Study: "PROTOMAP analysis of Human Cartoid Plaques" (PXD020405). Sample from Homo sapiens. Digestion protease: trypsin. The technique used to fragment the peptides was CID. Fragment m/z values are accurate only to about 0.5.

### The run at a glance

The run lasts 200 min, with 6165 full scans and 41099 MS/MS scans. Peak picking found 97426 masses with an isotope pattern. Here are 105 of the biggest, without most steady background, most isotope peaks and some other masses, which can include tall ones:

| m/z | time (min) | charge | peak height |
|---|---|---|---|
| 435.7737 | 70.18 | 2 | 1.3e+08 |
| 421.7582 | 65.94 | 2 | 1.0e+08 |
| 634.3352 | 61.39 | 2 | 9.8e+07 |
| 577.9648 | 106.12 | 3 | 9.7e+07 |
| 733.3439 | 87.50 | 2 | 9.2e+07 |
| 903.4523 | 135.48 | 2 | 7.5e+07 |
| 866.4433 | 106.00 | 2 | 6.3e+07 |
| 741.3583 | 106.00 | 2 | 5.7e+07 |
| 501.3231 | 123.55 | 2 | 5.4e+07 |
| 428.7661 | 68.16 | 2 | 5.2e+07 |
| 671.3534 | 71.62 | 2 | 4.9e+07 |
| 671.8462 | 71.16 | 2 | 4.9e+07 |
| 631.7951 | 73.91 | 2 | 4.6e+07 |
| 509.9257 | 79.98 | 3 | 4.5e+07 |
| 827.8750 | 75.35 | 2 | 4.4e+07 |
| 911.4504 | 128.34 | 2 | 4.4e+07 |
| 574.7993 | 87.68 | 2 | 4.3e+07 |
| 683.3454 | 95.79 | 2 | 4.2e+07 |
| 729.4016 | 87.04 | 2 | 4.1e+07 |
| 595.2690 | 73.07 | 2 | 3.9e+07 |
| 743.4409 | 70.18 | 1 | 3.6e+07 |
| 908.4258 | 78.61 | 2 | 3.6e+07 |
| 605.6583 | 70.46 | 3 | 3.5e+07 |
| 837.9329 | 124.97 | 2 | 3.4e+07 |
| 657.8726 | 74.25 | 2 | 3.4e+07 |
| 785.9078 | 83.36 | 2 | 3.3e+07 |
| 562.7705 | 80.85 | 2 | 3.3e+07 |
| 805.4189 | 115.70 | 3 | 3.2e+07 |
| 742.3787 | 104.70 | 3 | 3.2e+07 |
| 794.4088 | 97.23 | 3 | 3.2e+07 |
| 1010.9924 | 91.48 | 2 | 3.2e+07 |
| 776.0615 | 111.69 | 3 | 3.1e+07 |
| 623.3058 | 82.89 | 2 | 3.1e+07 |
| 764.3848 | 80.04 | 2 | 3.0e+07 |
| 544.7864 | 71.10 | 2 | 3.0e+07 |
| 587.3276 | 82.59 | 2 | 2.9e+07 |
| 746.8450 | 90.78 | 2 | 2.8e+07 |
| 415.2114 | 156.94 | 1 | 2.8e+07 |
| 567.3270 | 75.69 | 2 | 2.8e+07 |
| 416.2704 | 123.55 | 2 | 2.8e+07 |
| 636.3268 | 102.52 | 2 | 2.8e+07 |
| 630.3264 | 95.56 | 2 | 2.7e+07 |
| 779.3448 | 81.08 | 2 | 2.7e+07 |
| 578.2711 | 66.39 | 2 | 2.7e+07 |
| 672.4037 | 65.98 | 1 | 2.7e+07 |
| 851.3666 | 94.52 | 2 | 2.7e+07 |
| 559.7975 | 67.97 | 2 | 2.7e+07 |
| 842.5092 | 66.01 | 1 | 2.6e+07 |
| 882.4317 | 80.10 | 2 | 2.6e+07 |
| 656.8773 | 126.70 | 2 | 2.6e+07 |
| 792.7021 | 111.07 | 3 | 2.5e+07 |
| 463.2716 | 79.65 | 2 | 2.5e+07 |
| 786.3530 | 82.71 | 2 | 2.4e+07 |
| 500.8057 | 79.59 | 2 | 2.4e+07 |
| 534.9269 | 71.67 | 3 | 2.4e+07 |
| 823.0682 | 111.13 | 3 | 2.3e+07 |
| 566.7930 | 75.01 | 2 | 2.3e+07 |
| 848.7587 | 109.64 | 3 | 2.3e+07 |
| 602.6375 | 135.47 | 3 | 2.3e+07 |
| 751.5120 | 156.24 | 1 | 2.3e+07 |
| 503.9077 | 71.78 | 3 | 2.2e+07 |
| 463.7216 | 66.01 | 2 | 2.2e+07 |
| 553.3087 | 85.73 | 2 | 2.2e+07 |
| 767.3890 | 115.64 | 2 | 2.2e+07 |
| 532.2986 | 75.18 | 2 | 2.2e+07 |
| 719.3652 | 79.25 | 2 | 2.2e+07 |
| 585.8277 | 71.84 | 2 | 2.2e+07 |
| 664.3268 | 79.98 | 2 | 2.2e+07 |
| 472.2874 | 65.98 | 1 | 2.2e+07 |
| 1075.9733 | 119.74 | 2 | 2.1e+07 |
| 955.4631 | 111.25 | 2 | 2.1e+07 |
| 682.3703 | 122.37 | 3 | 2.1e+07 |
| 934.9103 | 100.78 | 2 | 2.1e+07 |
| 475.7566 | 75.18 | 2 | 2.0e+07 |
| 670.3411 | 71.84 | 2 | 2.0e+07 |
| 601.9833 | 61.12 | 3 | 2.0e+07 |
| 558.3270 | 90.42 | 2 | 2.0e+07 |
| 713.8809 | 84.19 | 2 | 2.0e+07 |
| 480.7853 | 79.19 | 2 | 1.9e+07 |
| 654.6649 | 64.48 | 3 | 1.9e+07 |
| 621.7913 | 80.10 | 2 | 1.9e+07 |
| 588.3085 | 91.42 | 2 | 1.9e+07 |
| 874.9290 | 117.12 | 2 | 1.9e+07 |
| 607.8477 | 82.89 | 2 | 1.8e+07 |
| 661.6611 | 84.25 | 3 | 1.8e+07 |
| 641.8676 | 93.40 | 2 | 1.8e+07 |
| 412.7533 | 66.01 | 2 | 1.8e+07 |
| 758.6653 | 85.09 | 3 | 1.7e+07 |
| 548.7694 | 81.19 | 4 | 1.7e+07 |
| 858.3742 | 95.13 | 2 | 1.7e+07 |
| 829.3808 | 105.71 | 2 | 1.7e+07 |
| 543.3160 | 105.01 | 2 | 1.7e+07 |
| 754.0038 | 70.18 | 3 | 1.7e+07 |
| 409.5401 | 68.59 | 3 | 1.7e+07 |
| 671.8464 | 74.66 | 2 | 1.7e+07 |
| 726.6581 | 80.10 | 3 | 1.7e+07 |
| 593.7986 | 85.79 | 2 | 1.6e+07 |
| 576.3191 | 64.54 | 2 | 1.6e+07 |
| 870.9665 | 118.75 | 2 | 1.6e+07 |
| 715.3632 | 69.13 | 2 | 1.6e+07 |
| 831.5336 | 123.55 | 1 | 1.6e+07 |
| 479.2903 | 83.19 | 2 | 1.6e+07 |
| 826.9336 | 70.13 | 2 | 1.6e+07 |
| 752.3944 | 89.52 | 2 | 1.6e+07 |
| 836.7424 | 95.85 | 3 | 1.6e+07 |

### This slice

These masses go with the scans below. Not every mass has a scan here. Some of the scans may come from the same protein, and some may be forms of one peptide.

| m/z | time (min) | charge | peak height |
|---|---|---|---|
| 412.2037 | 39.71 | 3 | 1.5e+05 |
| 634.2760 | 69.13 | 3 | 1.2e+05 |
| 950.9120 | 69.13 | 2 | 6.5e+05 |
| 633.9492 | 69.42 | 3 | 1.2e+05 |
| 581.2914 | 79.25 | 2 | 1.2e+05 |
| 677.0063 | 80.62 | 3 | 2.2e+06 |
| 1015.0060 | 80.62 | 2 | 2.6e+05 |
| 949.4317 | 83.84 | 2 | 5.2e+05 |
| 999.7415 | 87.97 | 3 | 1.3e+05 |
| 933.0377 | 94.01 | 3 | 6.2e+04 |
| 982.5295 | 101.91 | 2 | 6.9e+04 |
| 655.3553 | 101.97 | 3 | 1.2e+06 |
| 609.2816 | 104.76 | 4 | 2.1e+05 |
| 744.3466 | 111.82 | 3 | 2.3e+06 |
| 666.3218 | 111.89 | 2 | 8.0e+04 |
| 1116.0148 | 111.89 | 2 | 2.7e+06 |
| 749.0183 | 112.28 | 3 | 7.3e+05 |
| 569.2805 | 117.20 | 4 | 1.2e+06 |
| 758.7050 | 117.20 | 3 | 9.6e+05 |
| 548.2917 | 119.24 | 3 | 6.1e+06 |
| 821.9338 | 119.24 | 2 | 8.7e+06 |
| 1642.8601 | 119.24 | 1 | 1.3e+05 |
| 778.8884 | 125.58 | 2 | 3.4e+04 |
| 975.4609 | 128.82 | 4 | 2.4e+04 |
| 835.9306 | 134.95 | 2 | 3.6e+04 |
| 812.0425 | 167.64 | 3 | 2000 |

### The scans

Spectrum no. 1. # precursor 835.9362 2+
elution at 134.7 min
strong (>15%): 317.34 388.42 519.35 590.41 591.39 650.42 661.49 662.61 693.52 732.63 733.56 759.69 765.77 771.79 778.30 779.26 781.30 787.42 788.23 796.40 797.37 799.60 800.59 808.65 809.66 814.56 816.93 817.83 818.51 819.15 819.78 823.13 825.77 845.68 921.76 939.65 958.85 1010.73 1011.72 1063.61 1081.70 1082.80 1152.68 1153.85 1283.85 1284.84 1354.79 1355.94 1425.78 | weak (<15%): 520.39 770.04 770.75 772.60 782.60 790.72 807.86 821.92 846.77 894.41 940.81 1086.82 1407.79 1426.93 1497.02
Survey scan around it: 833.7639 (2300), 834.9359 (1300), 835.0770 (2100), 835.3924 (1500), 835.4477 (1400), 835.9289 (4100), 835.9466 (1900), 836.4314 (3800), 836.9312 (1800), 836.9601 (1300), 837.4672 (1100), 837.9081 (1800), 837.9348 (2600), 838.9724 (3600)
Ranking:
1. (fo)-TPTQEQLLAAAMAAAR: 90%
Fragment matches: y3 (317.34), y4 (388.42), y5 (519.35), y5 13C (520.39), y6 (590.41), y6 13C (591.39), y7 (661.49), y7 13C (662.61), y8 (732.63), y8 13C (733.56), y15²⁺ (771.79), y9 (845.68), y9 13C (846.77), b8 (939.65), b8 13C (940.81), b9 (1010.73), b9 13C (1011.72), b10-H2O (1063.61), b10 (1081.70), b10 13C (1082.80), y11 (1086.82), b11 (1152.68), b11 13C (1153.85), b12 (1283.85), b12 13C (1284.84), b13 (1354.79), b14-H2O (1407.79), b14 (1425.78), b15 (1497.02)

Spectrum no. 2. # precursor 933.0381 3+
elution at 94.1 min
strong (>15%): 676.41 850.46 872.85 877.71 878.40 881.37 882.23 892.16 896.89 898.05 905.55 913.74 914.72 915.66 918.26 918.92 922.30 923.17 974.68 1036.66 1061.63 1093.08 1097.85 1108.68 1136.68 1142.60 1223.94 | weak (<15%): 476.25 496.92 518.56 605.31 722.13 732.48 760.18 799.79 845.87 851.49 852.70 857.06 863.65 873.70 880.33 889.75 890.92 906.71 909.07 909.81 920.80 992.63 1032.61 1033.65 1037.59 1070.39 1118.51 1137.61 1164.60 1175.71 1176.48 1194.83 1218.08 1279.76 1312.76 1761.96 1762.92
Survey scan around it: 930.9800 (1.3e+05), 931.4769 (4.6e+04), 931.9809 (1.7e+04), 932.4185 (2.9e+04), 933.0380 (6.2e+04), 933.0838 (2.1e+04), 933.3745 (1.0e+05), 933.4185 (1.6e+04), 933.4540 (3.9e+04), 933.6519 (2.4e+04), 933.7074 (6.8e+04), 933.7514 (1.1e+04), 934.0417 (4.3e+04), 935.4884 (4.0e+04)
Ranking:
1. LNM(ox)QTGATEDDYYDGAWC(pam)AEDDAR: 40%
Fragment matches: y4 (476.25), y5 (605.31), y6 (676.41), y12²⁺ (722.13), b7 (732.48), b13²⁺ (760.18), b15²⁺ (845.87), y7 (850.46), y7 13C (851.49), b16²⁺ (881.37), b17²⁺ (974.68), y17²⁺ (1033.65), y8 (1036.66), y8 13C (1037.59), b18²⁺ (1061.63), y19²⁺ (1097.85), y10 (1164.60), b11-NH3 (1175.71), y11 (1279.76), b16 (1761.96), b16 13C (1762.92)

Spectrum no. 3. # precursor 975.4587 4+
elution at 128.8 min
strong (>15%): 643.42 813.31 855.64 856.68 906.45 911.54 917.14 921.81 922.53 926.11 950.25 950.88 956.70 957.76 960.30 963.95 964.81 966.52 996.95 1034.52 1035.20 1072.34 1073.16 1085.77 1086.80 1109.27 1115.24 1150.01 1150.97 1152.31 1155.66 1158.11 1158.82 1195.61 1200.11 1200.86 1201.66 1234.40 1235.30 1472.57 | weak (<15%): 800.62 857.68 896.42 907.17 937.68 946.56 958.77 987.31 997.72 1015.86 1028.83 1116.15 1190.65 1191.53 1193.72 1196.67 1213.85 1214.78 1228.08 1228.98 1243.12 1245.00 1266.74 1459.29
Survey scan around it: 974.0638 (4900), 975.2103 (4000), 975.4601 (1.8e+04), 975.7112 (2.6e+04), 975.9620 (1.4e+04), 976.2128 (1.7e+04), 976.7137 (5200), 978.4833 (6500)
Ranking:
1. TPTQ(deam)EQLLAAAMAAARGEDEDEVSEAQETPDHAIFR: 25%
2. TPTQEQ(deam)LLAAAMAAARGEDEDEVSEAQETPDHAIFR: 20%
3. TPTQEQLLAAAMAAARGEDEDEVSEAQETPDHAIFR picked at isotope +1: 15%
4. TPTQEQLLAAAMAAAR(cit)GEDEDEVSEAQETPDHAIFR: 10%
Fragment matches, assuming the first: y5 (643.42), y7 (855.64), y7 13C (856.68), y8 (956.70), y17²⁺ (987.31), y28³⁺ (996.95), b20²⁺ (1028.83), y29³⁺ (1034.52), y30³⁺ (1072.34), y9 (1085.77), y9 13C (1086.80), y19²⁺ (1109.27), b23²⁺ (1200.11), y10 (1213.85), y10 13C (1214.78), y34³⁺ (1234.40), y11-H2O or y35³⁺ (1266.74), b28²⁺ (1472.57)

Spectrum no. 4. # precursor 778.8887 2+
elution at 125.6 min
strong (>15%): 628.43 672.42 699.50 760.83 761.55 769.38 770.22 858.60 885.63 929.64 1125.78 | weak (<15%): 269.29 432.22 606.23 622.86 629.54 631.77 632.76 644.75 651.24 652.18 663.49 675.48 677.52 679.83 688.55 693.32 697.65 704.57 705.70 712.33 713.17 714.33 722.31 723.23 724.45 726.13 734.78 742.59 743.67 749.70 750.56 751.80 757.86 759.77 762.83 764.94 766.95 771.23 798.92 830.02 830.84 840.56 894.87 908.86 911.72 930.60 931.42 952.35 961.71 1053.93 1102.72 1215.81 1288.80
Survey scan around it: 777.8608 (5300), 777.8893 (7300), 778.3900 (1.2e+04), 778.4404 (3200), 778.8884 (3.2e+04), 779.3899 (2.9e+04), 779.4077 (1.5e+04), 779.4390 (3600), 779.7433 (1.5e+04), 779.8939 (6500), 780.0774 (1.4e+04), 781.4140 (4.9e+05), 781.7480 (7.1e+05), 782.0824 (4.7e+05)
Ranking:
1. LEVLGC(cam)SVAPVYSY: 99%
Fragment matches: y2 (269.29), y3 (432.22), y5 (628.43), y5 13C (629.54), b6 (672.42), y6 (699.50), b8-H2O (840.56), b8 (858.60), y8 (885.63), b9-H2O (911.72), b9 (929.64), b9 13C (930.60), y10 (1102.72), b11 (1125.78), y11 (1215.81), b12 (1288.80)

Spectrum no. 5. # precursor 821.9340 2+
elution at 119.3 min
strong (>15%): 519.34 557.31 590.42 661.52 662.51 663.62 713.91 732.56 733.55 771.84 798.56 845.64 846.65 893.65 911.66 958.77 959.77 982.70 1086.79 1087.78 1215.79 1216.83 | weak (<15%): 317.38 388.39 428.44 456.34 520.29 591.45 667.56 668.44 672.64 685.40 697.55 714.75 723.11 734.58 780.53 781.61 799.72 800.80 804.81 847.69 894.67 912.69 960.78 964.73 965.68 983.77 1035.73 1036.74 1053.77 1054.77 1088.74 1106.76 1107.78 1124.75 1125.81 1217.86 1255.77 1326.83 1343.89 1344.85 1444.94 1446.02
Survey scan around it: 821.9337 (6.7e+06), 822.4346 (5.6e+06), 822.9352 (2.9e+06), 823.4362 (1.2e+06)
Relative to scan 1, the neutral mass is about 28.00 Da lighter. Recurring here: that scan's y4, y5, y6, y7, y8, y9, y11 and y15²⁺. Shifted by that mass: scan 1's b8 to 911.66, b9 to 982.70, b10 to 1053.77, b11 to 1124.75, b12 to 1255.77.
Ranking:
1. TPTQEQLLAAAMAAAR: 99%
Fragment matches: y3 (317.38), y4 (388.39), b4 (428.44), y5 (519.34), y5 13C (520.29), b5 (557.31), y6 (590.42), y6 13C (591.45), y7 (661.52), y7 13C (662.51), b6-H2O (667.56), y13²⁺ (672.64), b6 (685.40), y14²⁺ (723.11), y8 (732.56), y8 13C (733.55), y15²⁺ (771.84), b7-H2O (780.53), b7 (798.56), b7 13C (799.72), y9 (845.64), y9 13C (846.65), b8-H2O (893.65), b8-H2O 13C (894.67), b8 (911.66), b8 13C (912.69), y10 (958.77), y10 13C (959.77), b9-H2O (964.73), b9 (982.70), b9 13C (983.77), b10-H2O (1035.73), b10 (1053.77), b10 13C (1054.77), y11 (1086.79), y11 13C (1087.78), b11-H2O (1106.76), b11 (1124.75), b11 13C (1125.81), y12 (1215.79), y12 13C (1216.83), b12 (1255.77), y13 (1343.89), y13 13C (1344.85), y14 (1444.94), y14 13C (1446.02)

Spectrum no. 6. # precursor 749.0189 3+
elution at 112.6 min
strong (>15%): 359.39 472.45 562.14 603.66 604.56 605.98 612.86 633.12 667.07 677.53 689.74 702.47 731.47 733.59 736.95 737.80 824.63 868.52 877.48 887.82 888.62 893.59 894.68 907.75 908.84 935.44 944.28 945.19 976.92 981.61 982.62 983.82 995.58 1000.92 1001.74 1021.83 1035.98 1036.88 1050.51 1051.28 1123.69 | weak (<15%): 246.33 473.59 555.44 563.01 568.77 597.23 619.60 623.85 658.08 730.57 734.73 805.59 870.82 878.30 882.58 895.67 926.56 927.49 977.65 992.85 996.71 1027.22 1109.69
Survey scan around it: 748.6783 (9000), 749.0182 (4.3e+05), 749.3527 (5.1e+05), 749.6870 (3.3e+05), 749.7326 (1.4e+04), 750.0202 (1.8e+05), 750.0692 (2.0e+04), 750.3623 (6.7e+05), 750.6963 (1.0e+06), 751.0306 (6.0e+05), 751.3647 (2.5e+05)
Ranking:
1. TC(cam)NVDYDIGATQC(pam)NFILAR: 90%
Fragment matches: y2 (246.33), y3 (359.39), y4 (472.45), y4 13C (473.59), b10²⁺ (555.44), b11²⁺ (605.98), y5 (619.60), y11²⁺ (633.12), y12²⁺ (689.74), y6 (733.59), y6 13C (734.73), b7 (868.52), b15²⁺ (887.82), y7 (907.75), y7 13C (908.84), b16²⁺ (944.28), b8 (981.61), b8 13C (982.62), y17²⁺ (992.85), b17²⁺ (1000.92), b18-H2O²⁺ (1027.22), b10 (1109.69)

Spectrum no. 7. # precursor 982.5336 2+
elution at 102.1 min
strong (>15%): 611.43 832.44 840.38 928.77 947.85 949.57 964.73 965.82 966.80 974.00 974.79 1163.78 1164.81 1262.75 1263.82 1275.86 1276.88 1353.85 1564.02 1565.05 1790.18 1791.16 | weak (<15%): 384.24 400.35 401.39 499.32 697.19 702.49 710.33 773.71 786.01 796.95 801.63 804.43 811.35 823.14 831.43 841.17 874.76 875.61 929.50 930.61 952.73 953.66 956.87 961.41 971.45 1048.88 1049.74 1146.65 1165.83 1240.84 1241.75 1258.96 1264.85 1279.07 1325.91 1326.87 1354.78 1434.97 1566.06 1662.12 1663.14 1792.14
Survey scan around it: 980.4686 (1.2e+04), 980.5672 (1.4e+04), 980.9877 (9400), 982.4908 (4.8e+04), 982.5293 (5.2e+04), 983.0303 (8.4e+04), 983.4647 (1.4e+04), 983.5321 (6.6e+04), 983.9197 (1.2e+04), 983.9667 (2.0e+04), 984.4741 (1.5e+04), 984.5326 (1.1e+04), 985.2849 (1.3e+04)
Ranking:
1. WVPYRVPNNNLPIPER: 99%
Fragment matches: y3-NH3 (384.24), y3 (401.39), y5 (611.43), b5 (702.49), y12²⁺ (710.33), b6 (801.63), y14²⁺ (840.38), y8 (952.73), parent-H2O²⁺ (974.00), y10 (1163.78), y10 13C (1164.81), b10 (1240.84), b10 13C (1241.75), y11 (1262.75), y11 13C (1263.82), b11 (1353.85), b11 13C (1354.78), b13 (1564.02), b13 13C (1565.05), b15 (1790.18), b15 13C (1791.16)

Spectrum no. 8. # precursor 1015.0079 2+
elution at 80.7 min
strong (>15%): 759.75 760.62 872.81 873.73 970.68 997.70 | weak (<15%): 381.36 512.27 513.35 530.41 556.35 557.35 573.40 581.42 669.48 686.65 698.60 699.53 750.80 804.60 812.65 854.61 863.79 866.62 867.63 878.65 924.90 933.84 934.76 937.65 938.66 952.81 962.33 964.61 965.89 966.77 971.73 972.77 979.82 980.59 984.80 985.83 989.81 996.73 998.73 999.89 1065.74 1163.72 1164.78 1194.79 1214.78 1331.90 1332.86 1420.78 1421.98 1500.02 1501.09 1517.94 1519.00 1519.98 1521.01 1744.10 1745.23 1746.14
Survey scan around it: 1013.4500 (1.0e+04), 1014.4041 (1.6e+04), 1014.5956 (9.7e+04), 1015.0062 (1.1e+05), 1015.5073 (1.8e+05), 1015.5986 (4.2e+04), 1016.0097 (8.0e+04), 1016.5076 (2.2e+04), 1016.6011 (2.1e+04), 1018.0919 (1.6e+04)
Ranking:
1. VWPEPPEEKAPAPAPEER: 99%
Fragment matches: y4-NH3 (513.35), y4 (530.41), a5 (581.42), y6 (698.60), y6 13C (699.53), y14²⁺ (759.75), y8 (866.62), y8 13C (867.63), y16²⁺ (872.81), y9 (937.65), y9 13C (938.66), b8 (964.61), y17²⁺ (965.89), y10 (1065.74), b10 (1163.72), b10 13C (1164.78), y11 (1194.79), b12 (1331.90), b12 13C (1332.86), y14 (1517.94), y14 13C (1519.00), y16 (1744.10)

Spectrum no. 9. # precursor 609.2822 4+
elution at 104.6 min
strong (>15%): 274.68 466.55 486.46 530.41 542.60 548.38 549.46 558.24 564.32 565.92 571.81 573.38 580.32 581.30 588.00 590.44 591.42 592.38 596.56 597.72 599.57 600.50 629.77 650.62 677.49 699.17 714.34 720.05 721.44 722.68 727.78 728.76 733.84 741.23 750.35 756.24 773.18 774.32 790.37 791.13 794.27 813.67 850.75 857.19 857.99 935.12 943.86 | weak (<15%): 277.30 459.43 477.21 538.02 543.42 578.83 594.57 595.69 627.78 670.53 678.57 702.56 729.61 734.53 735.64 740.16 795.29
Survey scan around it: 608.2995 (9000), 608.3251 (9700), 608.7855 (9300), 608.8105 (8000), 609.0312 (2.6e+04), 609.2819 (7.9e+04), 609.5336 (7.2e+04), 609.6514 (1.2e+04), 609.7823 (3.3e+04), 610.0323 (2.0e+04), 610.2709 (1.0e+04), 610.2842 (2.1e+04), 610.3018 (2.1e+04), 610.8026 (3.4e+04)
Ranking:
1. IYAMEISDN(deam)PGEHELGEPEFR: 50%
2. IYAMEISDNPGEHELGEPEFR picked at isotope +1: 40%
Fragment matches, assuming the first: b2 (277.30), y12³⁺ (466.55), y4 (548.38), y4 13C (549.46), y11²⁺ (650.62), y5 (677.49), y12²⁺ (699.17), y19³⁺ (720.05), b6 (721.44), y6 (734.53), b7-H2O (790.37), b14²⁺ (794.27), y14²⁺ (813.67), b15²⁺ (850.75), y15²⁺ (857.19), b17²⁺ (943.86)

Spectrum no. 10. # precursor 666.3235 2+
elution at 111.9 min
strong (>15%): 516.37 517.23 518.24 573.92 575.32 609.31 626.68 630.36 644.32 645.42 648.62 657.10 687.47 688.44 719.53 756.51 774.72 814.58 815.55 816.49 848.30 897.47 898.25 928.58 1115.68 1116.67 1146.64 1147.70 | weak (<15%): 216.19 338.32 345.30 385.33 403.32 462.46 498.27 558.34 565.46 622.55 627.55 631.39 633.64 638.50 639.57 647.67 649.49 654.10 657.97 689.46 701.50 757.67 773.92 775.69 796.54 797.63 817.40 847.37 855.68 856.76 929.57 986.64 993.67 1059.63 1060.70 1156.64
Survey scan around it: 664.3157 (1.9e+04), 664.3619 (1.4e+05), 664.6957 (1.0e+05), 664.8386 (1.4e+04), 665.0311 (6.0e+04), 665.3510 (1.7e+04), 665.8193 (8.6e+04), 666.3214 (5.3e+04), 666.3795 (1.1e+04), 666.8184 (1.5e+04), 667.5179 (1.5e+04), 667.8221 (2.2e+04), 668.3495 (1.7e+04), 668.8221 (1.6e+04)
Ranking: unassigned

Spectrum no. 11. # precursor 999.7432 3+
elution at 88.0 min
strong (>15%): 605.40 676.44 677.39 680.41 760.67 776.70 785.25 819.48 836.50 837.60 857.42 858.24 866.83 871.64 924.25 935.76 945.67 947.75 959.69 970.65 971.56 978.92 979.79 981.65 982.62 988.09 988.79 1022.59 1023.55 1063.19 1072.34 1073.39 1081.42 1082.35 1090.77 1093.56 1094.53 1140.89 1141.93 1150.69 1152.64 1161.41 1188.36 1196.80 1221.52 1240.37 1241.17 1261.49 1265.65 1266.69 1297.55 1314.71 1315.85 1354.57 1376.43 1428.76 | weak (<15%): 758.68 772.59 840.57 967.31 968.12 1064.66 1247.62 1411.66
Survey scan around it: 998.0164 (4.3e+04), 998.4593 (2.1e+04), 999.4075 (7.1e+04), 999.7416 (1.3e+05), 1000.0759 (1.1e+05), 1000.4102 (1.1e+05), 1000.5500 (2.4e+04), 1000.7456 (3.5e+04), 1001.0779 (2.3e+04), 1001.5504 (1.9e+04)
Ranking:
1. GRLN(deam)M(ox)QTGATEDDYYDGAWC(cam)AEDDAR: 55%
2. GRLNM(ox)QTGATEDDYYDGAWC(cam)AEDDAR picked at isotope +1: 20%
3. GRLNM(ox)Q(deam)TGATEDDYYDGAWC(cam)AEDDAR: 15%
Fragment matches, assuming the first: y5 (605.40), y6 (676.44), y6 13C (677.39), b14-H2O²⁺ (776.70), y7-NH3 (819.48), y7 (836.50), y7 13C (837.60), b15²⁺ (866.83), b18²⁺ (988.79), y8 (1022.59), y8 13C (1023.55), y19²⁺ (1090.77), y9 (1093.56), y10 (1150.69), b20-H2O²⁺ (1152.64), b21-H2O²⁺ (1188.36), y11-H2O (1247.62), y11 (1265.65), y11 13C (1266.69), y12-NH3 (1411.66), y12 (1428.76)

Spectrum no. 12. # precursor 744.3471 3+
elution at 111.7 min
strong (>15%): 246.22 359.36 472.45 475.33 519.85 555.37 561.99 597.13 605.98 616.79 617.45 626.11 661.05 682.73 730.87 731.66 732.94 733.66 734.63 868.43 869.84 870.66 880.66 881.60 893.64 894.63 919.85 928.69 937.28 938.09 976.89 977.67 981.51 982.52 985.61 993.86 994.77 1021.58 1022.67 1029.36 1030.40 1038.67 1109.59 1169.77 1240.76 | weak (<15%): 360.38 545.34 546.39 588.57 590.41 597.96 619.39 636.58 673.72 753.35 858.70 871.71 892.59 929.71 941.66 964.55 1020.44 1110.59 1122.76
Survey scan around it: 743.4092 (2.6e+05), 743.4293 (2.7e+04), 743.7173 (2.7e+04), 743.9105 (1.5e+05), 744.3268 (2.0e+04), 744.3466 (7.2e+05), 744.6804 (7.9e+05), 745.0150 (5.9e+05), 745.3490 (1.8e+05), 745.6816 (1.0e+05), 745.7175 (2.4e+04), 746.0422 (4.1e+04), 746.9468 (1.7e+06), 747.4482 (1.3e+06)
Relative to scan 6, this peptide measures about 14.02 Da lighter. Shared peaks include scan 6's b10, b10²⁺, b11²⁺, y2, y3, y4, y5 and y6. Shifted by that mass, divided by the ion's charge: scan 6's b15²⁺ to 880.66, b16²⁺ to 937.28, b17²⁺ to 993.86, y7 to 893.64, y11²⁺ to 626.11.
Ranking:
1. TC(cam)NVDYDIGATQC(cam)NFILAR: 99%
Fragment matches: y2 (246.22), y3 (359.36), y3 13C (360.38), y4 (472.45), b4 (475.33), b9²⁺ (519.85), b10²⁺ (555.37), y9²⁺ (561.99), y10-H2O²⁺ (588.57), b5 (590.41), b11²⁺ (605.98), y5 (619.39), y11²⁺ (626.11), b12-H2O²⁺ (661.05), y12²⁺ (682.73), y6 (733.66), b6 (753.35), b7 (868.43), b15²⁺ (880.66), y7 (893.64), y7 13C (894.63), y16²⁺ (928.69), b16²⁺ (937.28), b8-NH3 (964.55), b8 (981.51), b8 13C (982.52), y17²⁺ (985.61), b17²⁺ (993.86), y8 (1021.58), y8 13C (1022.67), b18²⁺ (1029.36), b9 (1038.67), b10 (1109.59), b10 13C (1110.59), y9 (1122.76)

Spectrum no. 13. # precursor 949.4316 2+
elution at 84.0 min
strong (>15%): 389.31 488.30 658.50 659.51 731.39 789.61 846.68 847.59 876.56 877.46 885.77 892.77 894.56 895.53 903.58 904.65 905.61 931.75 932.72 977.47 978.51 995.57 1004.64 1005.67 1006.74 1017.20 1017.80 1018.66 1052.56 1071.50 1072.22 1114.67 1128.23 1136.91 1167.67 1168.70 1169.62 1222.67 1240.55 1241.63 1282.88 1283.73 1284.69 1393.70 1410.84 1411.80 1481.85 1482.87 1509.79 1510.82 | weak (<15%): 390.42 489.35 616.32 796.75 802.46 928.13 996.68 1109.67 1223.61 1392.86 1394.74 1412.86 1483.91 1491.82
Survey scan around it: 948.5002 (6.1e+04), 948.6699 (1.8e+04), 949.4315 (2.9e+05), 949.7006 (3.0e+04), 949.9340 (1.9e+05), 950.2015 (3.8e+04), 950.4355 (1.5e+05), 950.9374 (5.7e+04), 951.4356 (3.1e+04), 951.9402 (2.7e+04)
Ranking:
1. GGC(pam)QAQDYTGGMGIVNGAK: 70%
Fragment matches: y4 (389.31), b5 or y5 (488.30), b6 (616.32), y7 (658.50), y7 13C (659.51), b7 (731.39), y8 (789.61), y9 (846.68), y9 13C (847.59), b8-NH3 (877.46), y17²⁺ (892.77), b8 (894.56), b8 13C (895.53), y10 (903.58), y10 13C (904.65), b9-H2O (977.47), b9-NH3 (978.51), b9 (995.57), b9 13C (996.68), y11 (1004.64), y11 13C (1005.67), b10 (1052.56), b11 (1109.67), y12 (1167.67), b12-H2O (1222.67), b12 (1240.55), b12 13C (1241.63), y13 (1282.88), y13 13C (1283.73), b14-NH3 (1393.70), b14-NH3 13C (1394.74), y14 (1410.84), y14 13C (1411.80), y15 (1481.85), y15 13C (1482.87), b15-H2O (1491.82), b15 (1509.79), b15 13C (1510.82)

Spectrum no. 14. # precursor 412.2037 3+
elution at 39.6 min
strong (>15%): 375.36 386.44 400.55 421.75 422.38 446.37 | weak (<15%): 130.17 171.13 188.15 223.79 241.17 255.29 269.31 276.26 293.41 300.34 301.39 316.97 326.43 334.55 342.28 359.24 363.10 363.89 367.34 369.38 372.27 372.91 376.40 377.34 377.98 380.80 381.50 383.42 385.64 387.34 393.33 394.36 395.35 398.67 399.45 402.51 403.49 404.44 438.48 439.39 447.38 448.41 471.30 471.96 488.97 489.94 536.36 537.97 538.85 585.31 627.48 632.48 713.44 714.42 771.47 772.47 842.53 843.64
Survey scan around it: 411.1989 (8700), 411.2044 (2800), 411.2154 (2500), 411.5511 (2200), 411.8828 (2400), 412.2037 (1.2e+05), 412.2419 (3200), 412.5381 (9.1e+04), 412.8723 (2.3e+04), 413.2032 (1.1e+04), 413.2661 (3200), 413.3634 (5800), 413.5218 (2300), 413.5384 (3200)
Ranking:
1. EETDKWAVEK: 99%
Fragment matches: y3²⁺ (188.15), y4²⁺ (223.79), b2-H2O (241.17), y2 (276.26), y3 (375.36), y3 13C (376.40), y6²⁺ (380.80), b6-H2O²⁺ (386.44), b7-H2O²⁺ (421.75), y7²⁺ (438.48), y4 (446.37), y4 13C (447.38), y8²⁺ (488.97)

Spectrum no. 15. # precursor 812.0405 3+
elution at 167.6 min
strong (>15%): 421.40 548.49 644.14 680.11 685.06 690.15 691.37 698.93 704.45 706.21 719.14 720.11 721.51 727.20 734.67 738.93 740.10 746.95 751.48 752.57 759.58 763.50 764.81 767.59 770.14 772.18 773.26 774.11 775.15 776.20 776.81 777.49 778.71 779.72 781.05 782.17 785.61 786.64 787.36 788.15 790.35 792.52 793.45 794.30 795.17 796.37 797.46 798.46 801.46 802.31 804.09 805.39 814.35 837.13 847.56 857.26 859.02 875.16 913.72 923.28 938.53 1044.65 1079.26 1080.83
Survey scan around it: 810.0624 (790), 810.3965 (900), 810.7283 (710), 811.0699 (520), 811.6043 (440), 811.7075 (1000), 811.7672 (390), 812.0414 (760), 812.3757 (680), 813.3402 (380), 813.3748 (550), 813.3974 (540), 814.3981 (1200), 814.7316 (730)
Ranking:
1. IYAMEISDNPGEHELGEPEFR picked at isotope +1: 45%
2. IYAMEISDN(deam)PGEHELGEPEFR: 10%
Fragment matches, assuming the first: y12²⁺ (698.93), b6 (721.51), y20³⁺ (774.11), y7 (847.56), y15²⁺ (857.26), y16²⁺ (913.72), b8 (923.28), y19²⁺ (1079.26)

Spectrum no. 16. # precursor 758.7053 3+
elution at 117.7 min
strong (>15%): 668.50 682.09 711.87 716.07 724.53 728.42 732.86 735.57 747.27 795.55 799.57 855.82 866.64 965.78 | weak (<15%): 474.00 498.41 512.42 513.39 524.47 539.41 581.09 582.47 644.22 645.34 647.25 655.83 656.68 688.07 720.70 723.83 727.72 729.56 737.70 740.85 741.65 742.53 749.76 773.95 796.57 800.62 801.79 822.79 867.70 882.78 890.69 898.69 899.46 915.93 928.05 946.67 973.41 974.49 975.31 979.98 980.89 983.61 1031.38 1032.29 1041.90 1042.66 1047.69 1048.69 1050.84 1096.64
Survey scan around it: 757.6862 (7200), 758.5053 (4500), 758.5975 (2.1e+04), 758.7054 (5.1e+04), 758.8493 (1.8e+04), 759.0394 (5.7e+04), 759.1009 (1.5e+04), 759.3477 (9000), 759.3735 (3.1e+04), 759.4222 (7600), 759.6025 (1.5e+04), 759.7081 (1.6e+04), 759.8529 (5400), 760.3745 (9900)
Ranking:
1. EWENNKEALLTFMEQVHR: 99%
Fragment matches: y7²⁺ (474.00), y8²⁺ (524.47), y4 (539.41), y9²⁺ (581.09), y5 (668.50), y17³⁺ (716.07), y12²⁺ (737.70), y6 (799.57), y6 13C (800.62), y15²⁺ (915.93), y7 (946.67), b8-H2O (983.61), y8 (1047.69), y8 13C (1048.69), b17²⁺ (1050.84), b9-H2O (1096.64)

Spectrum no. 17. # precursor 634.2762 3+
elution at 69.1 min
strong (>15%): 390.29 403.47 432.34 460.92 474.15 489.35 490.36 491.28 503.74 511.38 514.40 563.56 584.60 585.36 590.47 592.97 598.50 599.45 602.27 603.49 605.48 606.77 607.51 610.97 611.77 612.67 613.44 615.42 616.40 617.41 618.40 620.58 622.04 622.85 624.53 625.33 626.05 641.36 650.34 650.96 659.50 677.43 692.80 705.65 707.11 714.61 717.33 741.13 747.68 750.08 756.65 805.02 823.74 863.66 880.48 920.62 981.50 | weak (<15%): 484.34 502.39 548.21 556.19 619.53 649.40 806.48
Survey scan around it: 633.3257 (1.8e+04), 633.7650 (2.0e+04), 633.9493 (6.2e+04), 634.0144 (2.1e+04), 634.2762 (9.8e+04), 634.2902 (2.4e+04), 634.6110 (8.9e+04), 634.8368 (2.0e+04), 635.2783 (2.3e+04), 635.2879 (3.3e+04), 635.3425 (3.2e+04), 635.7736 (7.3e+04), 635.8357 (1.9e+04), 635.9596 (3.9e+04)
Ranking:
1. GGC(cam)QAQDYTGGM(ox)GIVN(deam)GAK: 95%
Fragment matches: y4 (390.29), y9²⁺ (432.34), y10²⁺ (460.92), b5 (474.15), y5 (489.35), y5 13C (490.36), b9²⁺ (491.28), y11²⁺ (511.38), b11²⁺ (548.21), y6-NH3 or b6-NH3 (585.36), y12²⁺ (592.97), b6 (602.27), b12²⁺ (622.04), y13²⁺ or b13²⁺ (650.34), y7 (659.50), b14²⁺ (707.11), y14²⁺ (714.61), b7 (717.33), y15²⁺ (750.08), b15²⁺ (756.65), b16-H2O²⁺ or y16-H2O²⁺ (805.02), y8 (806.48), b8 (880.48), y10 (920.62), b9 (981.50)

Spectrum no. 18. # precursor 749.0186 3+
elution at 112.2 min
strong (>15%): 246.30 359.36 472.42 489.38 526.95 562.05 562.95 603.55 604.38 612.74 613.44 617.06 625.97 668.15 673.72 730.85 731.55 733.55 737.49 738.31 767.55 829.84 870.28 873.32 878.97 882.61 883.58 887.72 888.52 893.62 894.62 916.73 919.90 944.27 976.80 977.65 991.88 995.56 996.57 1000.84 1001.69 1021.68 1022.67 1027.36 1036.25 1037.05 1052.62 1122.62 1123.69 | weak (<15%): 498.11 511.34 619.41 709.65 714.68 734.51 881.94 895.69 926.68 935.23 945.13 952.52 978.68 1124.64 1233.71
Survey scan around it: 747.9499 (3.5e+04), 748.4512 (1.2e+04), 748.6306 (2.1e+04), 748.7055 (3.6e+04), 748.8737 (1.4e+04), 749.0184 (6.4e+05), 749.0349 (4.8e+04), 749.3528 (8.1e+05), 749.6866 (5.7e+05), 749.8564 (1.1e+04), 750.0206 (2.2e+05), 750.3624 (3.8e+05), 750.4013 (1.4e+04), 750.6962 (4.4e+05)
Same precursor as scan 6 and at about the same time. A modification may sit on another residue here, which would move the fragments between the two sites. Recurring here: that scan's b15²⁺, b16²⁺, b17²⁺, y2, y3, y4, y5 and y6.
Ranking:
1. TC(pam)NVDYDIGATQC(cam)NFILAR: 70%
Fragment matches: y2 (246.30), y3 (359.36), y4 (472.42), b4 (489.38), b9²⁺ (526.95), y9²⁺ (562.05), b5 (604.38), b11²⁺ (612.74), y11-H2O²⁺ (617.06), y5 (619.41), y11²⁺ (625.97), b12-H2O²⁺ (668.15), y6 (733.55), y6 13C (734.51), b6 (767.55), b7 (882.61), b7 13C (883.58), b15²⁺ (887.72), y7 (893.62), y7 13C (894.62), b16-H2O²⁺ (935.23), b16²⁺ (944.27), b8 (995.56), b8 13C (996.57), b17²⁺ (1000.84), y8 (1021.68), y8 13C (1022.67), b18²⁺ (1036.25), b9 (1052.62), y9 (1122.62), b10 (1123.69), b10 13C (1124.64), y11-NH3 (1233.71)

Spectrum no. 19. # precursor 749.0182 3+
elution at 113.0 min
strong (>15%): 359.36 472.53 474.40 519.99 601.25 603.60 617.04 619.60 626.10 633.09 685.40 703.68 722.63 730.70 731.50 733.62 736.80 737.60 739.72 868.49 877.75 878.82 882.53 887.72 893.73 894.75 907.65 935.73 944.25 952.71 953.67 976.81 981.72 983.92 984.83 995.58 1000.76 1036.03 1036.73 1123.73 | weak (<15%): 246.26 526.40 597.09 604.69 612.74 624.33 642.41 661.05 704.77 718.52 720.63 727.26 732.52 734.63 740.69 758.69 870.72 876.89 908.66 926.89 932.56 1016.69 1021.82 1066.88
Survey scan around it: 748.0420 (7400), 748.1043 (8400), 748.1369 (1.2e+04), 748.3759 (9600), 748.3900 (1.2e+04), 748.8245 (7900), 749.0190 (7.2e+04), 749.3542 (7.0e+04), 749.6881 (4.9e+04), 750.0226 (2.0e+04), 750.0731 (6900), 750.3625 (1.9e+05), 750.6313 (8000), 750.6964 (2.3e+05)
Ranking: unidentified

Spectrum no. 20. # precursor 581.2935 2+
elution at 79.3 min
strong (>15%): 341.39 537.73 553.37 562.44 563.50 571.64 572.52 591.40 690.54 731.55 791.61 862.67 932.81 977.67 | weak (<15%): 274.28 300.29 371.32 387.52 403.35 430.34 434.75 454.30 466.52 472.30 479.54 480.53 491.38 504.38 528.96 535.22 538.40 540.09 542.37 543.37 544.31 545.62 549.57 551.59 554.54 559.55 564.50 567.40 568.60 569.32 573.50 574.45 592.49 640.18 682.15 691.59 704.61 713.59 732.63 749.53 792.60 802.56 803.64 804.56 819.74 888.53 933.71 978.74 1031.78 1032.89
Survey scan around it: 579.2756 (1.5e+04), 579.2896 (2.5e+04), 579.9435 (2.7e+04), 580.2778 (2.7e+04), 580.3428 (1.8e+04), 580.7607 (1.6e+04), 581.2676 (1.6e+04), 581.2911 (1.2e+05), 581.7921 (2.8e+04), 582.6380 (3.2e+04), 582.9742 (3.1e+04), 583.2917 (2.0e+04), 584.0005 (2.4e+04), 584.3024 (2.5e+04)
Ranking:
1. SPDATVSTEVR: 99%
Fragment matches: y2 (274.28), b3 (300.29), b4 (371.32), y3 (403.35), b5-H2O (454.30), b5 (472.30), y4 (504.38), b6-H2O (553.37), b6-H2O 13C (554.54), b6 (571.64), parent-H2O²⁺ (572.52), y5-NH3 (574.45), y5 (591.40), y5 13C (592.49), y6 (690.54), y6 13C (691.59), a8 (731.55), y7 (791.61), y7 13C (792.60), y8 (862.67), b9 (888.53), y9 (977.67), y9 13C (978.74)

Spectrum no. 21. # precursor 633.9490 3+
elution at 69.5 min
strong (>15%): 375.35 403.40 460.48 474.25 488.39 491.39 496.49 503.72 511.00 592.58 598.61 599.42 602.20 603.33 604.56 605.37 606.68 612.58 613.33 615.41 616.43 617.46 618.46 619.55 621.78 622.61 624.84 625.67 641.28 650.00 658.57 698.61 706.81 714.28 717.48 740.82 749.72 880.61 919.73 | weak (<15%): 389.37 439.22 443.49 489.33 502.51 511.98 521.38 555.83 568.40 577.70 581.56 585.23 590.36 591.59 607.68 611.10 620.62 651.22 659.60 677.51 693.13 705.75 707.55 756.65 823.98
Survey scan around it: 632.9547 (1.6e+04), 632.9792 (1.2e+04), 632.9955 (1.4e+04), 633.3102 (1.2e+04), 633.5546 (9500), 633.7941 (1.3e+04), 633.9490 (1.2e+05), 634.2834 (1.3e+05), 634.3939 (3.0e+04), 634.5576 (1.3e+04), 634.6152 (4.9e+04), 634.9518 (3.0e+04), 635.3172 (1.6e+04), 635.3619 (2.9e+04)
Compared with scan 17, the neutral mass is about 0.98 Da lighter. The peaks in common include scan 17's b12²⁺, b14²⁺, b15²⁺, y10²⁺, y11²⁺, y12²⁺, y14²⁺ and y15²⁺.
Ranking:
1. GGC(cam)QAQDYTGGM(ox)GIVNGAK: 99%
Fragment matches: y4 (389.37), b4 or y8²⁺ (403.40), y10²⁺ (460.48), b5 (474.25), y5 (488.39), y5 13C (489.33), b9²⁺ (491.39), y11²⁺ (511.00), y12²⁺ (592.58), b6 (602.20), b6 13C (603.33), b12²⁺ (621.78), y13²⁺ (650.00), y7 (658.57), y7 13C (659.60), b14²⁺ (706.81), y14²⁺ (714.28), b7 (717.48), y15²⁺ (749.72), b15²⁺ (756.65), y10 (919.73)

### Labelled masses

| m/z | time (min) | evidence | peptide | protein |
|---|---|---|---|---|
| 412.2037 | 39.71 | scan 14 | EETDKWAVEK | AEBP1 |
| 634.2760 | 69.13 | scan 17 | GGC(cam)QAQDYTGGM(ox)GIVN(deam)GAK | AEBP1 |
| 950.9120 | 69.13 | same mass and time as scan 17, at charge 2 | GGC(cam)QAQDYTGGM(ox)GIVN(deam)GAK | AEBP1 |
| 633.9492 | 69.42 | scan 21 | GGC(cam)QAQDYTGGM(ox)GIVNGAK | AEBP1 |
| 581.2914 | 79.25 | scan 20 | SPDATVSTEVR | AEBP1 |
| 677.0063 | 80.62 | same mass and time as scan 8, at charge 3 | VWPEPPEEKAPAPAPEER | AEBP1 |
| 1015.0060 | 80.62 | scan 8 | VWPEPPEEKAPAPAPEER | AEBP1 |
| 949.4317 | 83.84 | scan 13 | GGC(pam)QAQDYTGGMGIVNGAK (uncertain) | AEBP1, if the peptide is right |
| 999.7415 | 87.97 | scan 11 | GRLN(deam)M(ox)QTGATEDDYYDGAWC(cam)AEDDAR (uncertain) | AEBP1 |
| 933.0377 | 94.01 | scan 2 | LNM(ox)QTGATEDDYYDGAWC(pam)AEDDAR (only a guess) | AEBP1, if the peptide is right |
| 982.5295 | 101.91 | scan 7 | WVPYRVPNNNLPIPER | AEBP1 |
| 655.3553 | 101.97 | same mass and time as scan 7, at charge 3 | WVPYRVPNNNLPIPER | AEBP1 |
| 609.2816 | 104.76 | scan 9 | IYAMEISDN(deam)PGEHELGEPEFR (uncertain) | AEBP1 |
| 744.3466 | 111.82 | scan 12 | TC(cam)NVDYDIGATQC(cam)NFILAR | AEBP1 |
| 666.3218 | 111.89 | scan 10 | unassigned | - |
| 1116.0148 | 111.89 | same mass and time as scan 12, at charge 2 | TC(cam)NVDYDIGATQC(cam)NFILAR | AEBP1 |
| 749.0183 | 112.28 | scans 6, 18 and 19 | TC(cam)NVDYDIGATQC(pam)NFILAR | AEBP1 |
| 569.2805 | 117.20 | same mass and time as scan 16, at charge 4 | EWENNKEALLTFMEQVHR | AEBP1 |
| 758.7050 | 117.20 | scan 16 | EWENNKEALLTFMEQVHR | AEBP1 |
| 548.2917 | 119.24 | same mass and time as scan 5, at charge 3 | TPTQEQLLAAAMAAAR | AEBP1 |
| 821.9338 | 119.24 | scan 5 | TPTQEQLLAAAMAAAR | AEBP1 |
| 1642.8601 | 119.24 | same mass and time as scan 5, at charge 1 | TPTQEQLLAAAMAAAR | AEBP1 |
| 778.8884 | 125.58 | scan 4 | LEVLGC(cam)SVAPVYSY | AEBP1 |
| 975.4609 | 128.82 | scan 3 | TPTQ(deam)EQLLAAAMAAARGEDEDEVSEAQETPDHAIFR (only a guess) | AEBP1, if the peptide is right |
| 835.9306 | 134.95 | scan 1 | (fo)-TPTQEQLLAAAMAAAR | AEBP1 |
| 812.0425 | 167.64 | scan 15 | IYAMEISDNPGEHELGEPEFR picked at isotope +1 (only a guess) | AEBP1, if the peptide is right |

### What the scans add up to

- Scans 1, 4, 5, 6, 7, 8, 9, 11, 12, 14, 16, 17, 20 and 21: 11 peptides of Adipocyte enhancer-binding protein 1 (AEBP1, Q8IUX7). These scans cover residues 269-286, 351-360, 415-440, 535-548, 599-619, 717-732, 735-745, 778-793, 832-850, 889-906 and 966-984 of its 1158 residues. Scans 2, 3, 13, 15 and 18 may belong here too.